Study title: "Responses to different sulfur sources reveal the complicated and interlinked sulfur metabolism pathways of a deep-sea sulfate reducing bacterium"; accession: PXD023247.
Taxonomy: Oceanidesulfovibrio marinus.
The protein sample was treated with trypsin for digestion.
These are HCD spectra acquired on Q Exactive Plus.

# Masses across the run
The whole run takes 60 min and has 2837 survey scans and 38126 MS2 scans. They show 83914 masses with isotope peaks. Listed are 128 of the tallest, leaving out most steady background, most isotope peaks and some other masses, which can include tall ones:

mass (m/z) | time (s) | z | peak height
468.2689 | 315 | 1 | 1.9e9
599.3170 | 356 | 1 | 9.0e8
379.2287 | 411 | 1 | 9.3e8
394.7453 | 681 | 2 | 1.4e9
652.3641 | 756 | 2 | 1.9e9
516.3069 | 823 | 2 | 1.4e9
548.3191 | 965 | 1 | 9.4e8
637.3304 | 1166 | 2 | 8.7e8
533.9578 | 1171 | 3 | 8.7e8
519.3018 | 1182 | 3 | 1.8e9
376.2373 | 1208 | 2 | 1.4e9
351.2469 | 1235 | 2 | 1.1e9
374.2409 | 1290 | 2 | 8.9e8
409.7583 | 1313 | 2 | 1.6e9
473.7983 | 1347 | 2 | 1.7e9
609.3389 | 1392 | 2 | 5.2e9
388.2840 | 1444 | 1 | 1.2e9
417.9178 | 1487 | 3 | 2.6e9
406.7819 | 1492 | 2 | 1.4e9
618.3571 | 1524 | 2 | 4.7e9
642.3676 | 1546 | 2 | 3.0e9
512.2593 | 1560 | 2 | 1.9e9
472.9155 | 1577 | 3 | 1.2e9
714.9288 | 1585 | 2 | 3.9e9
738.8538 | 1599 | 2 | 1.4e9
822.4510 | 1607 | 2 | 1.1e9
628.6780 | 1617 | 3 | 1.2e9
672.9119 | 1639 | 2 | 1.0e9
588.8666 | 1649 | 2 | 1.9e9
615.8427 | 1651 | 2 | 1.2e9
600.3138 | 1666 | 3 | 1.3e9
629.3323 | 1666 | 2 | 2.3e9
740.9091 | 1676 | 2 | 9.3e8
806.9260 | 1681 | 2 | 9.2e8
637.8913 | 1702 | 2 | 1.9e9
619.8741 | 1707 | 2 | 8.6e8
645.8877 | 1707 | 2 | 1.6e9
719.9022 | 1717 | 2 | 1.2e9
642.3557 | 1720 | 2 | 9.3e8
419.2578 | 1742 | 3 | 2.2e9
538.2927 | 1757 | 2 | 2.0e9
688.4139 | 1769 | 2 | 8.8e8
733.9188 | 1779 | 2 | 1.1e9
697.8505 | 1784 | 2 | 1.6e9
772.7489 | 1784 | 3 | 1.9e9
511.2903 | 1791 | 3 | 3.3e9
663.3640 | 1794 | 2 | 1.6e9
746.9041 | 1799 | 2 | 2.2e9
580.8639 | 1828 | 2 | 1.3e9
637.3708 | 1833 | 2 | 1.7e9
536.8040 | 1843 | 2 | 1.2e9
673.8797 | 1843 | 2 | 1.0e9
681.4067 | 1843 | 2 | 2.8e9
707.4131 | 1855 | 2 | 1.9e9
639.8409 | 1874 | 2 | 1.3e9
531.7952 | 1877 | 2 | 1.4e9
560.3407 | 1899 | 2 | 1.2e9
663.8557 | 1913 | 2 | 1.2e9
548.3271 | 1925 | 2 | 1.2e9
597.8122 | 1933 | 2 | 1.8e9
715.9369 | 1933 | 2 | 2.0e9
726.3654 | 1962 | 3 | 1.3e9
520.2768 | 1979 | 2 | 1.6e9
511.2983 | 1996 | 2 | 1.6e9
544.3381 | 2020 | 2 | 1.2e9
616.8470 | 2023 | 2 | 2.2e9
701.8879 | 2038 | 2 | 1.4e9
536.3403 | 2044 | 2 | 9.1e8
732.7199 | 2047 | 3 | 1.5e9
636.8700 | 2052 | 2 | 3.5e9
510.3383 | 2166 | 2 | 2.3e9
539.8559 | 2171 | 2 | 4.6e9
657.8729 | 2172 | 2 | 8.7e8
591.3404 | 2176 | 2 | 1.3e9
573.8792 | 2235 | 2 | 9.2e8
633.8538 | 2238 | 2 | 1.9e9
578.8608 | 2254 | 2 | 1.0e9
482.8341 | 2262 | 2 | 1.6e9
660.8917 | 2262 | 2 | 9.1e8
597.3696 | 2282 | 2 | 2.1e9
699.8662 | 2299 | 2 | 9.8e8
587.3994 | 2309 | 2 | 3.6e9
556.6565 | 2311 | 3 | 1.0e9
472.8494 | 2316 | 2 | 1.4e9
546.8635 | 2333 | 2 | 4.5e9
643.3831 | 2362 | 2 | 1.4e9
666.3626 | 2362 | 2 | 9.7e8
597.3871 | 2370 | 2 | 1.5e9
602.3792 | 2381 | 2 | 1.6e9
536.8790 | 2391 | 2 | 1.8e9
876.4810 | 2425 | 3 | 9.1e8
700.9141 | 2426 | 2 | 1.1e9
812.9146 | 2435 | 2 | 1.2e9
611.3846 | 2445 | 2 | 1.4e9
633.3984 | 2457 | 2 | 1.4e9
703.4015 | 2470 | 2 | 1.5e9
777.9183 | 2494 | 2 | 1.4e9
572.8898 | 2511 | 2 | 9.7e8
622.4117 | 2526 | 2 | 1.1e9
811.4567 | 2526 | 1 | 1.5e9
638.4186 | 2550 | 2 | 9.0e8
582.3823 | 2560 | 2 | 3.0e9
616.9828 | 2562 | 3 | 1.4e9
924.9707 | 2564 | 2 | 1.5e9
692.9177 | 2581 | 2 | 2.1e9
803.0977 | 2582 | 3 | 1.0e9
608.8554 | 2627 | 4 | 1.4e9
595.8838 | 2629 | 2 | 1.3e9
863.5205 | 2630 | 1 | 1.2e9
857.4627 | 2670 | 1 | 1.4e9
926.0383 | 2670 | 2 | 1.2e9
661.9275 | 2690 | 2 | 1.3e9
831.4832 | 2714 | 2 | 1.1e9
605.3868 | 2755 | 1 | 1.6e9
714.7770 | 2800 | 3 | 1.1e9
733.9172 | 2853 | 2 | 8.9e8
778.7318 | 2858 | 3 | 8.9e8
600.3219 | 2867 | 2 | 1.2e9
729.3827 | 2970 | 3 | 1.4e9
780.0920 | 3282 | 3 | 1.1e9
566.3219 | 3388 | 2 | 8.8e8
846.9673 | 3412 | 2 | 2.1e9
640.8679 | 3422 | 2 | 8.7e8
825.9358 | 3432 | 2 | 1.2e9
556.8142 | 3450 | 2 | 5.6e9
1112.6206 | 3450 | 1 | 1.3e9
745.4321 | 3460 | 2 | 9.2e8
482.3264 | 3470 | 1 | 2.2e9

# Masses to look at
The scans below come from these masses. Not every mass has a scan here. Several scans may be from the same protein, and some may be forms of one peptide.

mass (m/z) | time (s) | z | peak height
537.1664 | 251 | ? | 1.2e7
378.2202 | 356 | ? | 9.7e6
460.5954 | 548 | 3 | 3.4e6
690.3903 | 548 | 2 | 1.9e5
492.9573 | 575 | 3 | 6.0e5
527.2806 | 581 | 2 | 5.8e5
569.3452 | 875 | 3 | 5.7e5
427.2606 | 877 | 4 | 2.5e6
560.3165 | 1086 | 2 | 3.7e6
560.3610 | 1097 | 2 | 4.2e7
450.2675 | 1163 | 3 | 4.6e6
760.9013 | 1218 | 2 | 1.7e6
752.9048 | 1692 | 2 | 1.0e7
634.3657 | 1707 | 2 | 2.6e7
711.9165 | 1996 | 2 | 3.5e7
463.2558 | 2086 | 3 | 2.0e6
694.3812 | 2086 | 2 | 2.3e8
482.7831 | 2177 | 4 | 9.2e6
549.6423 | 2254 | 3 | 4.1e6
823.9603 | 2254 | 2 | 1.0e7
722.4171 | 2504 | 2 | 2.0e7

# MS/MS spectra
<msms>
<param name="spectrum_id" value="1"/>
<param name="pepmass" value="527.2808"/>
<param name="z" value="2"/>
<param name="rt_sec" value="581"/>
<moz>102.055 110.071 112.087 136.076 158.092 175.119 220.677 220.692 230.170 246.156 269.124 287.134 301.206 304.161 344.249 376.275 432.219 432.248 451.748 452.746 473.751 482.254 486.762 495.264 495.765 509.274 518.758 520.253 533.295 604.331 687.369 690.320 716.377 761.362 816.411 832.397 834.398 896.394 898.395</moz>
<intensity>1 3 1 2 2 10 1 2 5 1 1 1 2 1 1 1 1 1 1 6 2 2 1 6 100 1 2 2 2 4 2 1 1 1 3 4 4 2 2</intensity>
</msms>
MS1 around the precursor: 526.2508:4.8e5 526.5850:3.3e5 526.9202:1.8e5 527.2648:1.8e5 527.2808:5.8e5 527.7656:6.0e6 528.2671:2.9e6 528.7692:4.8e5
Fragment annotation: 175.12 y1, 716.38 b5, 158.09 y1-17, 518.76 parent-17^2, 102.06 imm E, 112.09 imm R-17, 136.08 imm Y, 230.17 cleaved tag
Likeliest peptide: (tmt)-SGENVYR
Probability: 90%
Protein: Glycosyltransferase family 4 protein (E8L03_03990, A0ABX6NC10)

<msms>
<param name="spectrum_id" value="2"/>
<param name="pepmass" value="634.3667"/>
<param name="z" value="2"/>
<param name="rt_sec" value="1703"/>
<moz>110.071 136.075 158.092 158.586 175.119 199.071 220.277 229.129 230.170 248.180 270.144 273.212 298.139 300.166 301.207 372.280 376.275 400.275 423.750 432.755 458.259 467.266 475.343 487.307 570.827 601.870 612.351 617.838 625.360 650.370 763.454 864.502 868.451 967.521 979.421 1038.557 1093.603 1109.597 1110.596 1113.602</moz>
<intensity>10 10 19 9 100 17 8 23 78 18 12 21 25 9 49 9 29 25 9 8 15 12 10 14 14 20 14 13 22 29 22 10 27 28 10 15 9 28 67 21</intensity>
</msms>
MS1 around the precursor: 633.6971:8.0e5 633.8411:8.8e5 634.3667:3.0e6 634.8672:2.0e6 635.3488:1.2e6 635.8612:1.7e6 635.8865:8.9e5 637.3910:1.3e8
Fragment annotation: 175.12 y1, 868.45 y8, 967.52 y9, 301.21 b1, 400.28 b2, 487.31 b3, 650.37 b4, 763.45 b5, 864.50 b6, 1093.60 b9, 158.09 y1-17, 229.13 y2-17, 300.17 y3-17, 273.21 a1, 372.28 a2, 625.36 parent-18^2, 136.08 imm Y, 230.17 cleaved tag
Likeliest peptide: (tmt)-AVSYLTSAAR
Probability: 99%
Protein: SEL1-like repeat protein (E8L03_04205, A0ABX6NC54)

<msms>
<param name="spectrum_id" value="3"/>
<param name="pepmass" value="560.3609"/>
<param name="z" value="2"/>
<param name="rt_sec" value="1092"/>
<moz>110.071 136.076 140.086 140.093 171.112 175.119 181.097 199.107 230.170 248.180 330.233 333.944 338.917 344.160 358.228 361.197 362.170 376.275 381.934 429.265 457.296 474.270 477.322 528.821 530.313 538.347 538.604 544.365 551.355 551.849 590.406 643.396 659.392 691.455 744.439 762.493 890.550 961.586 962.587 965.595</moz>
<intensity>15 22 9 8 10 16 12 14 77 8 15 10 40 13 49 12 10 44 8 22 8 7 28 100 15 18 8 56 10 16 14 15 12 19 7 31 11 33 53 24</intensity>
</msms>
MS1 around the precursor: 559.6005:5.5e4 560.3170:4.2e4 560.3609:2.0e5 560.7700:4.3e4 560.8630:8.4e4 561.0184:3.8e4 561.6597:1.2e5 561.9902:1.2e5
Fragment annotation: nothing assigned
Likeliest peptide: none found

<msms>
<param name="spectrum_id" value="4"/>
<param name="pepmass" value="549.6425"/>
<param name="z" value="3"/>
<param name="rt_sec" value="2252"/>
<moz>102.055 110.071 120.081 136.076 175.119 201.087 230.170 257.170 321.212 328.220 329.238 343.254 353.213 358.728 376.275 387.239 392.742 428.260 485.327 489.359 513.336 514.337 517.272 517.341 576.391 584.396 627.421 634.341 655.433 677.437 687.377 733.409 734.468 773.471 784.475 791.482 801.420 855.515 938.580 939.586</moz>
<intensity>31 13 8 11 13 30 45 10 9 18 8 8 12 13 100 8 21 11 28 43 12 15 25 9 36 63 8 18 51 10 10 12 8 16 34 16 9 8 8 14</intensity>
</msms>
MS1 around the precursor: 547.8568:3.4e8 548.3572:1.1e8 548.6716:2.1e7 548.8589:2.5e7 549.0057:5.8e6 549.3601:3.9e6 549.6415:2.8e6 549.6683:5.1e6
Fragment annotation: 175.12 y1, 517.27 y5, 687.38 y7, 801.42 y8, 329.24 b1, 634.34 b4, 733.41 b5, 230.17 cleaved tag
Likeliest peptide: (tmt)-VTM(ox)GVLNGIGAVDR
Probability: 90%
Protein: DNA-binding protein (DQK91_06515, A0A6P1ZJR2)

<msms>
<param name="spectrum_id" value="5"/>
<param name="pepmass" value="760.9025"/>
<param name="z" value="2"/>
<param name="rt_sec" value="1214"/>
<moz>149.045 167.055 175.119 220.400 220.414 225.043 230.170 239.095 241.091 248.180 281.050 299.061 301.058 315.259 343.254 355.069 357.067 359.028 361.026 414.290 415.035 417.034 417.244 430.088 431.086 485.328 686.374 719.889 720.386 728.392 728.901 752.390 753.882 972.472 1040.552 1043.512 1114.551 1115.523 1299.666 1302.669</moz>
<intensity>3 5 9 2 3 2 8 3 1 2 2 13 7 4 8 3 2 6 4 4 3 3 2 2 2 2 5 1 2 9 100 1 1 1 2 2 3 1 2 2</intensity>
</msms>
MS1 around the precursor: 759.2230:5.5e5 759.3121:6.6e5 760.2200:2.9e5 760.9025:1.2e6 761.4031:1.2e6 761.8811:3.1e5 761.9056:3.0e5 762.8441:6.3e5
Fragment annotation: 175.12 y1, 417.24 y3, 343.25 b1, 414.29 b2, 485.33 b3, 972.47 y8-64, 1043.51 y9-64, 1114.55 y10-64, 1040.55 b8-64, 315.26 a1, 728.90 parent-64^2, 752.39 parent-17^2, 230.17 cleaved tag
Likeliest peptide: (tmt)-LAAM(ox)QSQELER
Probability: 90%
Protein: Glycosyltransferase family 4 protein (E8L03_03990, A0ABX6NC10)

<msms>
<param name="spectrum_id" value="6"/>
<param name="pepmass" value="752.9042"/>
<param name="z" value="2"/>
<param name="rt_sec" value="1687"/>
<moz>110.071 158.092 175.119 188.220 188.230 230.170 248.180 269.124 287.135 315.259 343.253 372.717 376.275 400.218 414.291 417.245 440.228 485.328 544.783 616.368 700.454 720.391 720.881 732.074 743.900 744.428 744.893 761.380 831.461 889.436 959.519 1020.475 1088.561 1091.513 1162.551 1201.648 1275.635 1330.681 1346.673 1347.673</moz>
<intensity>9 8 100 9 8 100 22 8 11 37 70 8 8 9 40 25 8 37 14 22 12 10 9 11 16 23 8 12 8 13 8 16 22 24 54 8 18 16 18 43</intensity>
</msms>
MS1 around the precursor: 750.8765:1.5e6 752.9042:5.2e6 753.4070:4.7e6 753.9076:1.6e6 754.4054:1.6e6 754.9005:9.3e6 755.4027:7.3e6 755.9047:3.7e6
Compared with scan 5, this peptide measures about 16.00 Da lighter. Shared peaks include scan 5's b1, b2, b3, y1 and y3.
Fragment annotation: 175.12 y1, 417.25 y3, 761.38 y6, 889.44 y7, 1020.48 y8, 1091.51 y9, 1162.55 y10, 343.25 b1, 414.29 b2, 485.33 b3, 616.37 b4, 744.43 b5, 831.46 b6, 959.52 b7, 1088.56 b8, 1201.65 b9, 1330.68 b10, 158.09 y1-17, 287.14 y2-17, 400.22 y3-17, 315.26 a1, 743.90 parent-18^2, 230.17 cleaved tag
Likeliest peptide: (tmt)-LAAMQSQELER
Probability: 99%
Protein: Glycosyltransferase family 4 protein (E8L03_03990, A0ABX6NC10)

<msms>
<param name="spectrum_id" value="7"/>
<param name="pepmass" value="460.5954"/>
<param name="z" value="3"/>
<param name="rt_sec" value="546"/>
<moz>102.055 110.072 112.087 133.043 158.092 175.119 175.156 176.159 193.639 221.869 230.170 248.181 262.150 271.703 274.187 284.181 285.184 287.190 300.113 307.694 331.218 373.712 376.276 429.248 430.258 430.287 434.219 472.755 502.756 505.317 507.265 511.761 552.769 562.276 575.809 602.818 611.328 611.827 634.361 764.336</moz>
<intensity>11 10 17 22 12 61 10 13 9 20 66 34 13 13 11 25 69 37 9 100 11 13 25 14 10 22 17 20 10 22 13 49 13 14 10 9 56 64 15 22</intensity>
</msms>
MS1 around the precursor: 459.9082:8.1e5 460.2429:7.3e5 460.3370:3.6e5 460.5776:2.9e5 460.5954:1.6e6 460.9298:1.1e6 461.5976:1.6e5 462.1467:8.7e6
Fragment annotation: 376.28 y1, 505.32 y2, 634.36 y3, 331.22 b1, 430.29 b2, 373.71 b4^2, 502.76 b6^2, 102.06 imm E, 112.09 imm R-17, 133.04 imm C(cam), 230.17 cleaved tag
Likeliest peptide: (tmt)-TVC(cam)REEK(tmt)
Probability: 90%
Protein: DNA-binding protein (DQK91_06515, A0A6P1ZJR2)

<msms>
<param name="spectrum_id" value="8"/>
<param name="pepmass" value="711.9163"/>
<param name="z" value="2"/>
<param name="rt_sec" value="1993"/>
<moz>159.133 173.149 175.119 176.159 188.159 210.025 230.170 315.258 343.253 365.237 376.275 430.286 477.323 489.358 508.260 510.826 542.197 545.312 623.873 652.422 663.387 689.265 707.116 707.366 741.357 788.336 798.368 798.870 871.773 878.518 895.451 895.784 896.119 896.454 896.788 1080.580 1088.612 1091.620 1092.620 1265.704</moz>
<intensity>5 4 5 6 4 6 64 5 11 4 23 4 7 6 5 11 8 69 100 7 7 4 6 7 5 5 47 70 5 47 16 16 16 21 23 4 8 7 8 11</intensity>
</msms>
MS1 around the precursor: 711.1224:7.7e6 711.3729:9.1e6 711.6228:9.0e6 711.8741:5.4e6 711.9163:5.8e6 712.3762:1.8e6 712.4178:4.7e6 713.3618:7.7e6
Fragment annotation: 376.28 y1, 489.36 y2, 652.42 y3, 878.52 y5, 1080.58 y7, 343.25 b1, 430.29 b2, 545.31 b3, 315.26 a1, 230.17 cleaved tag
Likeliest peptide: (tmt)-LSDPEYIK(tmt)
Probability: 99%
Protein: SEL1-like repeat protein (E8L03_04205, A0ABX6NC54)

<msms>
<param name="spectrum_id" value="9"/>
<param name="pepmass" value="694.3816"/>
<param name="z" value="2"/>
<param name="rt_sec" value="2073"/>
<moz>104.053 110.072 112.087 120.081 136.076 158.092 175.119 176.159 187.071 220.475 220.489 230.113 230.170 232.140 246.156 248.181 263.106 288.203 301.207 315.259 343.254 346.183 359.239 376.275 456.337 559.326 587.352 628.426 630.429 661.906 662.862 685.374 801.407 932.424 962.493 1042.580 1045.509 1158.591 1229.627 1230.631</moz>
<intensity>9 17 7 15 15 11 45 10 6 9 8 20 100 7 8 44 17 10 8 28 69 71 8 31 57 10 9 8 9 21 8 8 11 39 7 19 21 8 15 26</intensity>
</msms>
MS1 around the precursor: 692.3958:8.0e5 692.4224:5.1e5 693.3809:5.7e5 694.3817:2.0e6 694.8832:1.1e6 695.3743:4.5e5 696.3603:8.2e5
Fragment annotation: 175.12 y1, 288.20 y2, 359.24 y3, 587.35 y5, 301.21 b1, 801.41 b5, 158.09 y1-17, 685.37 parent-18^2, 112.09 imm R-17, 230.17 cleaved tag
Likeliest peptide: (tmt)-AAWQDVEAIR
Probability: 90%
Protein: Hydroxyethylthiazole kinase (thiM, A0ABX6NDC2)

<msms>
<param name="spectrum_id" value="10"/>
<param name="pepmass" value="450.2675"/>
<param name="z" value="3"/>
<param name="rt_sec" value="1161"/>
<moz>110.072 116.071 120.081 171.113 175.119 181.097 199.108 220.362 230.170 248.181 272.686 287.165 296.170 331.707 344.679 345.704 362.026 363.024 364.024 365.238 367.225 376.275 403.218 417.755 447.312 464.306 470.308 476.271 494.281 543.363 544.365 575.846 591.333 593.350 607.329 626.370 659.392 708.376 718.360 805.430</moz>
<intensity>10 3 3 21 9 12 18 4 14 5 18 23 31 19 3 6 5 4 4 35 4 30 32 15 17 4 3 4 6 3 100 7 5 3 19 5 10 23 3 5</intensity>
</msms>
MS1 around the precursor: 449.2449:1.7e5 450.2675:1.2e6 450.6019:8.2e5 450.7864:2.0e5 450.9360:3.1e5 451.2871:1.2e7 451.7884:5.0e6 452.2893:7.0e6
Fragment annotation: 376.28 y1, 447.31 y2, 544.37 y3, 272.69 y3^2, 659.39 y4, 591.33 b3, 805.43 b5, 230.17 cleaved tag
Likeliest peptide: (tmt)-PTYVDPAK(tmt)
Probability: 99%
Protein: Adenylyl-sulfate reductase subunit beta (aprB, A0A6P1ZM66)

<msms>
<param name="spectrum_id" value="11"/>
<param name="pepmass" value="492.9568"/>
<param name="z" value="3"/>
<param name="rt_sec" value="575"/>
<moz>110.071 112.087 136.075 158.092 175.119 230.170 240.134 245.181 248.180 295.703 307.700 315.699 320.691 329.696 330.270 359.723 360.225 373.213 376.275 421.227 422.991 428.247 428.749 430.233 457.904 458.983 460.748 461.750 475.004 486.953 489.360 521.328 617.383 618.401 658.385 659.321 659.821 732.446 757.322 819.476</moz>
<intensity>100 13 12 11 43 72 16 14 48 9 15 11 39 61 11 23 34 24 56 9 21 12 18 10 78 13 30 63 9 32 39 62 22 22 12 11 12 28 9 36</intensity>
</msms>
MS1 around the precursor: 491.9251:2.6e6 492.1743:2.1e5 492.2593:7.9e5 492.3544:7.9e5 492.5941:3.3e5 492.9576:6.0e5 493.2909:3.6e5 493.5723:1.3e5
Fragment annotation: 376.28 y1, 489.36 y2, 245.18 y2^2, 618.40 y3, 732.45 y4, 819.48 y5, 521.33 b2, 658.39 b3, 329.70 b3^2, 373.21 b4^2, 430.23 b5^2, 320.69 b3-18^2, 421.23 b5-18^2, 330.27 a1, 486.95 parent-18^3, 110.07 imm H, 136.08 imm Y, 230.17 cleaved tag
Likeliest peptide: (tmt)-KYHSNELK(tmt)
Probability: 45%
Next best: K(tmt)YHSNELK(tmt), probability 40%
The fragments leave the site open.
Protein: DNA-binding protein (DQK91_06515, A0A6P1ZJR2)

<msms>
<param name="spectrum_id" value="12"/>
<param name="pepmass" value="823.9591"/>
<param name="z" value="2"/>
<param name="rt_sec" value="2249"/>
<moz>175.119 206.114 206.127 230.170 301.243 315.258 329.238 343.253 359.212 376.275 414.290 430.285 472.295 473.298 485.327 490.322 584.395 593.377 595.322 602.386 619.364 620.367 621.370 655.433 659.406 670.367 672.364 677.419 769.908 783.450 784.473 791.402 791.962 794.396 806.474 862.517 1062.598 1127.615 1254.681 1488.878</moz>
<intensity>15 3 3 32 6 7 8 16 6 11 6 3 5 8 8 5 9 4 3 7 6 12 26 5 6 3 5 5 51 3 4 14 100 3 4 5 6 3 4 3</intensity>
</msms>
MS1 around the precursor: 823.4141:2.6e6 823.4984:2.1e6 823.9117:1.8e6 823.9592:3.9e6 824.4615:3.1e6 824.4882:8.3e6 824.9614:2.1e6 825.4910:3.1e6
Fragment annotation: 175.12 y1, 329.24 b1, 430.29 b2, 1254.68 y13-64, 301.24 a1, 791.96 parent-64^2, 230.17 cleaved tag
Likeliest peptide: (tmt)-VTM(ox)GVLNGIGAVDR
Probability: 60%
Protein: DNA-binding protein (DQK91_06515, A0A6P1ZJR2), if the peptide is right

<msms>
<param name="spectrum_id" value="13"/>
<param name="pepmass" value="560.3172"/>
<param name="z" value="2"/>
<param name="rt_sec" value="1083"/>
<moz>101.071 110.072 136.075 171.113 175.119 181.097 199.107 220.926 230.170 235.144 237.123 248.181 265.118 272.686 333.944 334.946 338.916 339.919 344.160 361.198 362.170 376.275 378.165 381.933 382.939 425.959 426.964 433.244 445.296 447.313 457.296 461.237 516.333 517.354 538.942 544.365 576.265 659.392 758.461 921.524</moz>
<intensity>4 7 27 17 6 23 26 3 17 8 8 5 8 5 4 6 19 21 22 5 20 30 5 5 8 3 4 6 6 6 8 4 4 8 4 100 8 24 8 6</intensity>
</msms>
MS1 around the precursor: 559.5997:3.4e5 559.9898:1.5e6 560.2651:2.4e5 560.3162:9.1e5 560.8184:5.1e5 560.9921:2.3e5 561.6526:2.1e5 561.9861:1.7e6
Relative to scan 10, the neutral mass is about 229.16 Da lighter. Recurring here: scan 10's y1, y2, y3 and y4. Shifted by that mass: that scan's b3 to 362.17, b5 to 576.27.
Fragment annotation: 376.28 y1, 447.31 y2, 544.37 y3, 659.39 y4, 758.46 y5, 921.52 y6, 199.11 b2, 362.17 b3, 461.24 b4, 576.27 b5, 181.10 b2-18, 344.16 b3-18, 171.11 a2, 433.24 a4, 237.12 internal-TY-28, 265.12 internal-TY, 378.17 internal-YVD, 136.08 imm Y, 230.17 cleaved tag
Likeliest peptide: PTYVDPAK(tmt)
Probability: 99%
Protein: Adenylyl-sulfate reductase subunit beta (aprB, A0A6P1ZM66)

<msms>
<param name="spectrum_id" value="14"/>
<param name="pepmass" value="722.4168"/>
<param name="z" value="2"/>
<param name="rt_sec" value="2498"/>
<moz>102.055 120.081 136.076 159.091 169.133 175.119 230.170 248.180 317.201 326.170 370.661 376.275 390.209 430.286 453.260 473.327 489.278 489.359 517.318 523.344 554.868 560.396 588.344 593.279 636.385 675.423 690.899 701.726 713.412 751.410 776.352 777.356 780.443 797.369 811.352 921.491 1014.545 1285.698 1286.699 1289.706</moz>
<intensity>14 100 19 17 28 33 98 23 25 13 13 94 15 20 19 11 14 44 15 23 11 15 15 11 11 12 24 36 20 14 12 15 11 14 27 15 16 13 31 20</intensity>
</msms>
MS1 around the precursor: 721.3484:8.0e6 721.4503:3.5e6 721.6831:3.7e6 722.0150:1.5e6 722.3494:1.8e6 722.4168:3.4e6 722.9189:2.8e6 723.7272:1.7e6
Fragment annotation: 376.28 y1, 523.34 y2, 780.44 y4, 1014.55 y6, 317.20 b1, 430.29 b2, 517.32 b3, 921.49 b6, 713.41 parent-18^2, 102.06 imm E, 120.08 imm F, 230.17 cleaved tag
Likeliest peptide: (tmt)-SLSFQEFK(tmt)
Probability: 99%
Protein: Glycosyltransferase family 4 protein (E8L03_03990, A0ABX6NC10)

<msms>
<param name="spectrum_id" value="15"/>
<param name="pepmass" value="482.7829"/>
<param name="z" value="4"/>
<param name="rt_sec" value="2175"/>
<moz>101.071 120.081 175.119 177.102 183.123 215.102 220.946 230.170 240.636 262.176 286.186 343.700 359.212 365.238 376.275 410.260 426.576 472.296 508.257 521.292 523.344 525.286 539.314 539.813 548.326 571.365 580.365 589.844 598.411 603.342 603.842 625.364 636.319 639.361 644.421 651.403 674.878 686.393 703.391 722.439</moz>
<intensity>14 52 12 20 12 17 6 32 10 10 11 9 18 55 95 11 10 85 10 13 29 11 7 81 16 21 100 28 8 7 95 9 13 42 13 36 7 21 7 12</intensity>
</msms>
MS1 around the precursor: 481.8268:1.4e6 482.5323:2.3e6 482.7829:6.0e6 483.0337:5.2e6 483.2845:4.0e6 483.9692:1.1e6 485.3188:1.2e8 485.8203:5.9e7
Fragment annotation: nothing assigned
Likeliest peptide: unassigned

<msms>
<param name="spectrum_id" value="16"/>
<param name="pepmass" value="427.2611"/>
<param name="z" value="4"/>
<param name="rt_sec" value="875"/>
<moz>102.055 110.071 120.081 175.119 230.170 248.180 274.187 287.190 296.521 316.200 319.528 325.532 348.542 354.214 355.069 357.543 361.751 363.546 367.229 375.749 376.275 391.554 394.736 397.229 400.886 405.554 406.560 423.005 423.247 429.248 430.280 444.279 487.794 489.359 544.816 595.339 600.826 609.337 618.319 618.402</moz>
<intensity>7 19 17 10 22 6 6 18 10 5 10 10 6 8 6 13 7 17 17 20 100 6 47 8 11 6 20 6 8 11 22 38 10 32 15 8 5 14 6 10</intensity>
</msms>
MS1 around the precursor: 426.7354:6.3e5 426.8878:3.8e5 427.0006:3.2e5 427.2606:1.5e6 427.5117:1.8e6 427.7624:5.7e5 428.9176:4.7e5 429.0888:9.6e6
Fragment annotation: 376.28 y1, 489.36 y2, 618.40 y3, 375.75 b2^2, 444.28 b3^2, 296.52 b3^3, 487.79 b4^2, 325.53 b4^3, 544.82 b5^2, 363.55 b5^3, 609.34 b6^2, 406.56 b6^3, 600.83 b6-17^2, 423.01 parent-17^4, 102.06 imm E, 110.07 imm H, 230.17 cleaved tag
Likeliest peptide: (tmt)-K(tmt)YHSNELK(tmt)
Probability: 99%
Protein: DNA-binding protein (DQK91_06515, A0A6P1ZJR2)

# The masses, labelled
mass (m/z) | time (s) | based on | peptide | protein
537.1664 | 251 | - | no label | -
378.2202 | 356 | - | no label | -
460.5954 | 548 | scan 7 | (tmt)-TVC(cam)REEK(tmt) | DNA-binding protein (A0A6P1ZJR2)
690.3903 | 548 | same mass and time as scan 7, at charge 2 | (tmt)-TVC(cam)REEK(tmt) | DNA-binding protein (A0A6P1ZJR2)
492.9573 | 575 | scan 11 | (tmt)-KYHSNELK(tmt) (site uncertain) | DNA-binding protein (A0A6P1ZJR2)
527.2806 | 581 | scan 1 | (tmt)-SGENVYR | Glycosyltransferase family 4 protein (A0ABX6NC10)
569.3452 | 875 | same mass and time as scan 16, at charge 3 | (tmt)-K(tmt)YHSNELK(tmt) | DNA-binding protein (A0A6P1ZJR2)
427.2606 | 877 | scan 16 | (tmt)-K(tmt)YHSNELK(tmt) | DNA-binding protein (A0A6P1ZJR2)
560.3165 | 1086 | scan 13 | PTYVDPAK(tmt) | aprB
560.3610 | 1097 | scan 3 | no label | -
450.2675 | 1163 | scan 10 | (tmt)-PTYVDPAK(tmt) | aprB
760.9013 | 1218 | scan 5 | (tmt)-LAAM(ox)QSQELER | Glycosyltransferase family 4 protein (A0ABX6NC10)
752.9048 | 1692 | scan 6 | (tmt)-LAAMQSQELER | Glycosyltransferase family 4 protein (A0ABX6NC10)
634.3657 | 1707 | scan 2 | (tmt)-AVSYLTSAAR | SEL1-like repeat protein (A0ABX6NC54)
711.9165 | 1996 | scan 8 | (tmt)-LSDPEYIK(tmt) | SEL1-like repeat protein (A0ABX6NC54)
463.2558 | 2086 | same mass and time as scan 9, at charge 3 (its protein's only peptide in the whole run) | (tmt)-AAWQDVEAIR | thiM (rests on one peptide)
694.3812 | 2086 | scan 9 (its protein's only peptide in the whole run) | (tmt)-AAWQDVEAIR | thiM (rests on one peptide)
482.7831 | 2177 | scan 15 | no label | -
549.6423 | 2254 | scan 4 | (tmt)-VTM(ox)GVLNGIGAVDR | DNA-binding protein (A0A6P1ZJR2)
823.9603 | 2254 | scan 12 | (tmt)-VTM(ox)GVLNGIGAVDR (uncertain) | DNA-binding protein (A0A6P1ZJR2), if the peptide is right
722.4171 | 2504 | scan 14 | (tmt)-SLSFQEFK(tmt) | Glycosyltransferase family 4 protein (A0ABX6NC10)

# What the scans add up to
- Scans 1, 5, 6 and 14: 3 peptides of Glycosyltransferase family 4 protein (E8L03_03990, A0ABX6NC10). These scans cover residues 54-64, 127-134 and 494-500 of its 568 residues.
- Scans 2 and 8: 2 peptides of SEL1-like repeat protein (E8L03_04205, A0ABX6NC54). These scans cover residues 120-129 and 173-180 of its 257 residues.
- Scans 4, 7, 11 and 16: 3 peptides of DNA-binding protein (DQK91_06515, A0A6P1ZJR2). These scans cover residues 26-46 and 58-65 of its 139 residues. Scan 12 may belong here too.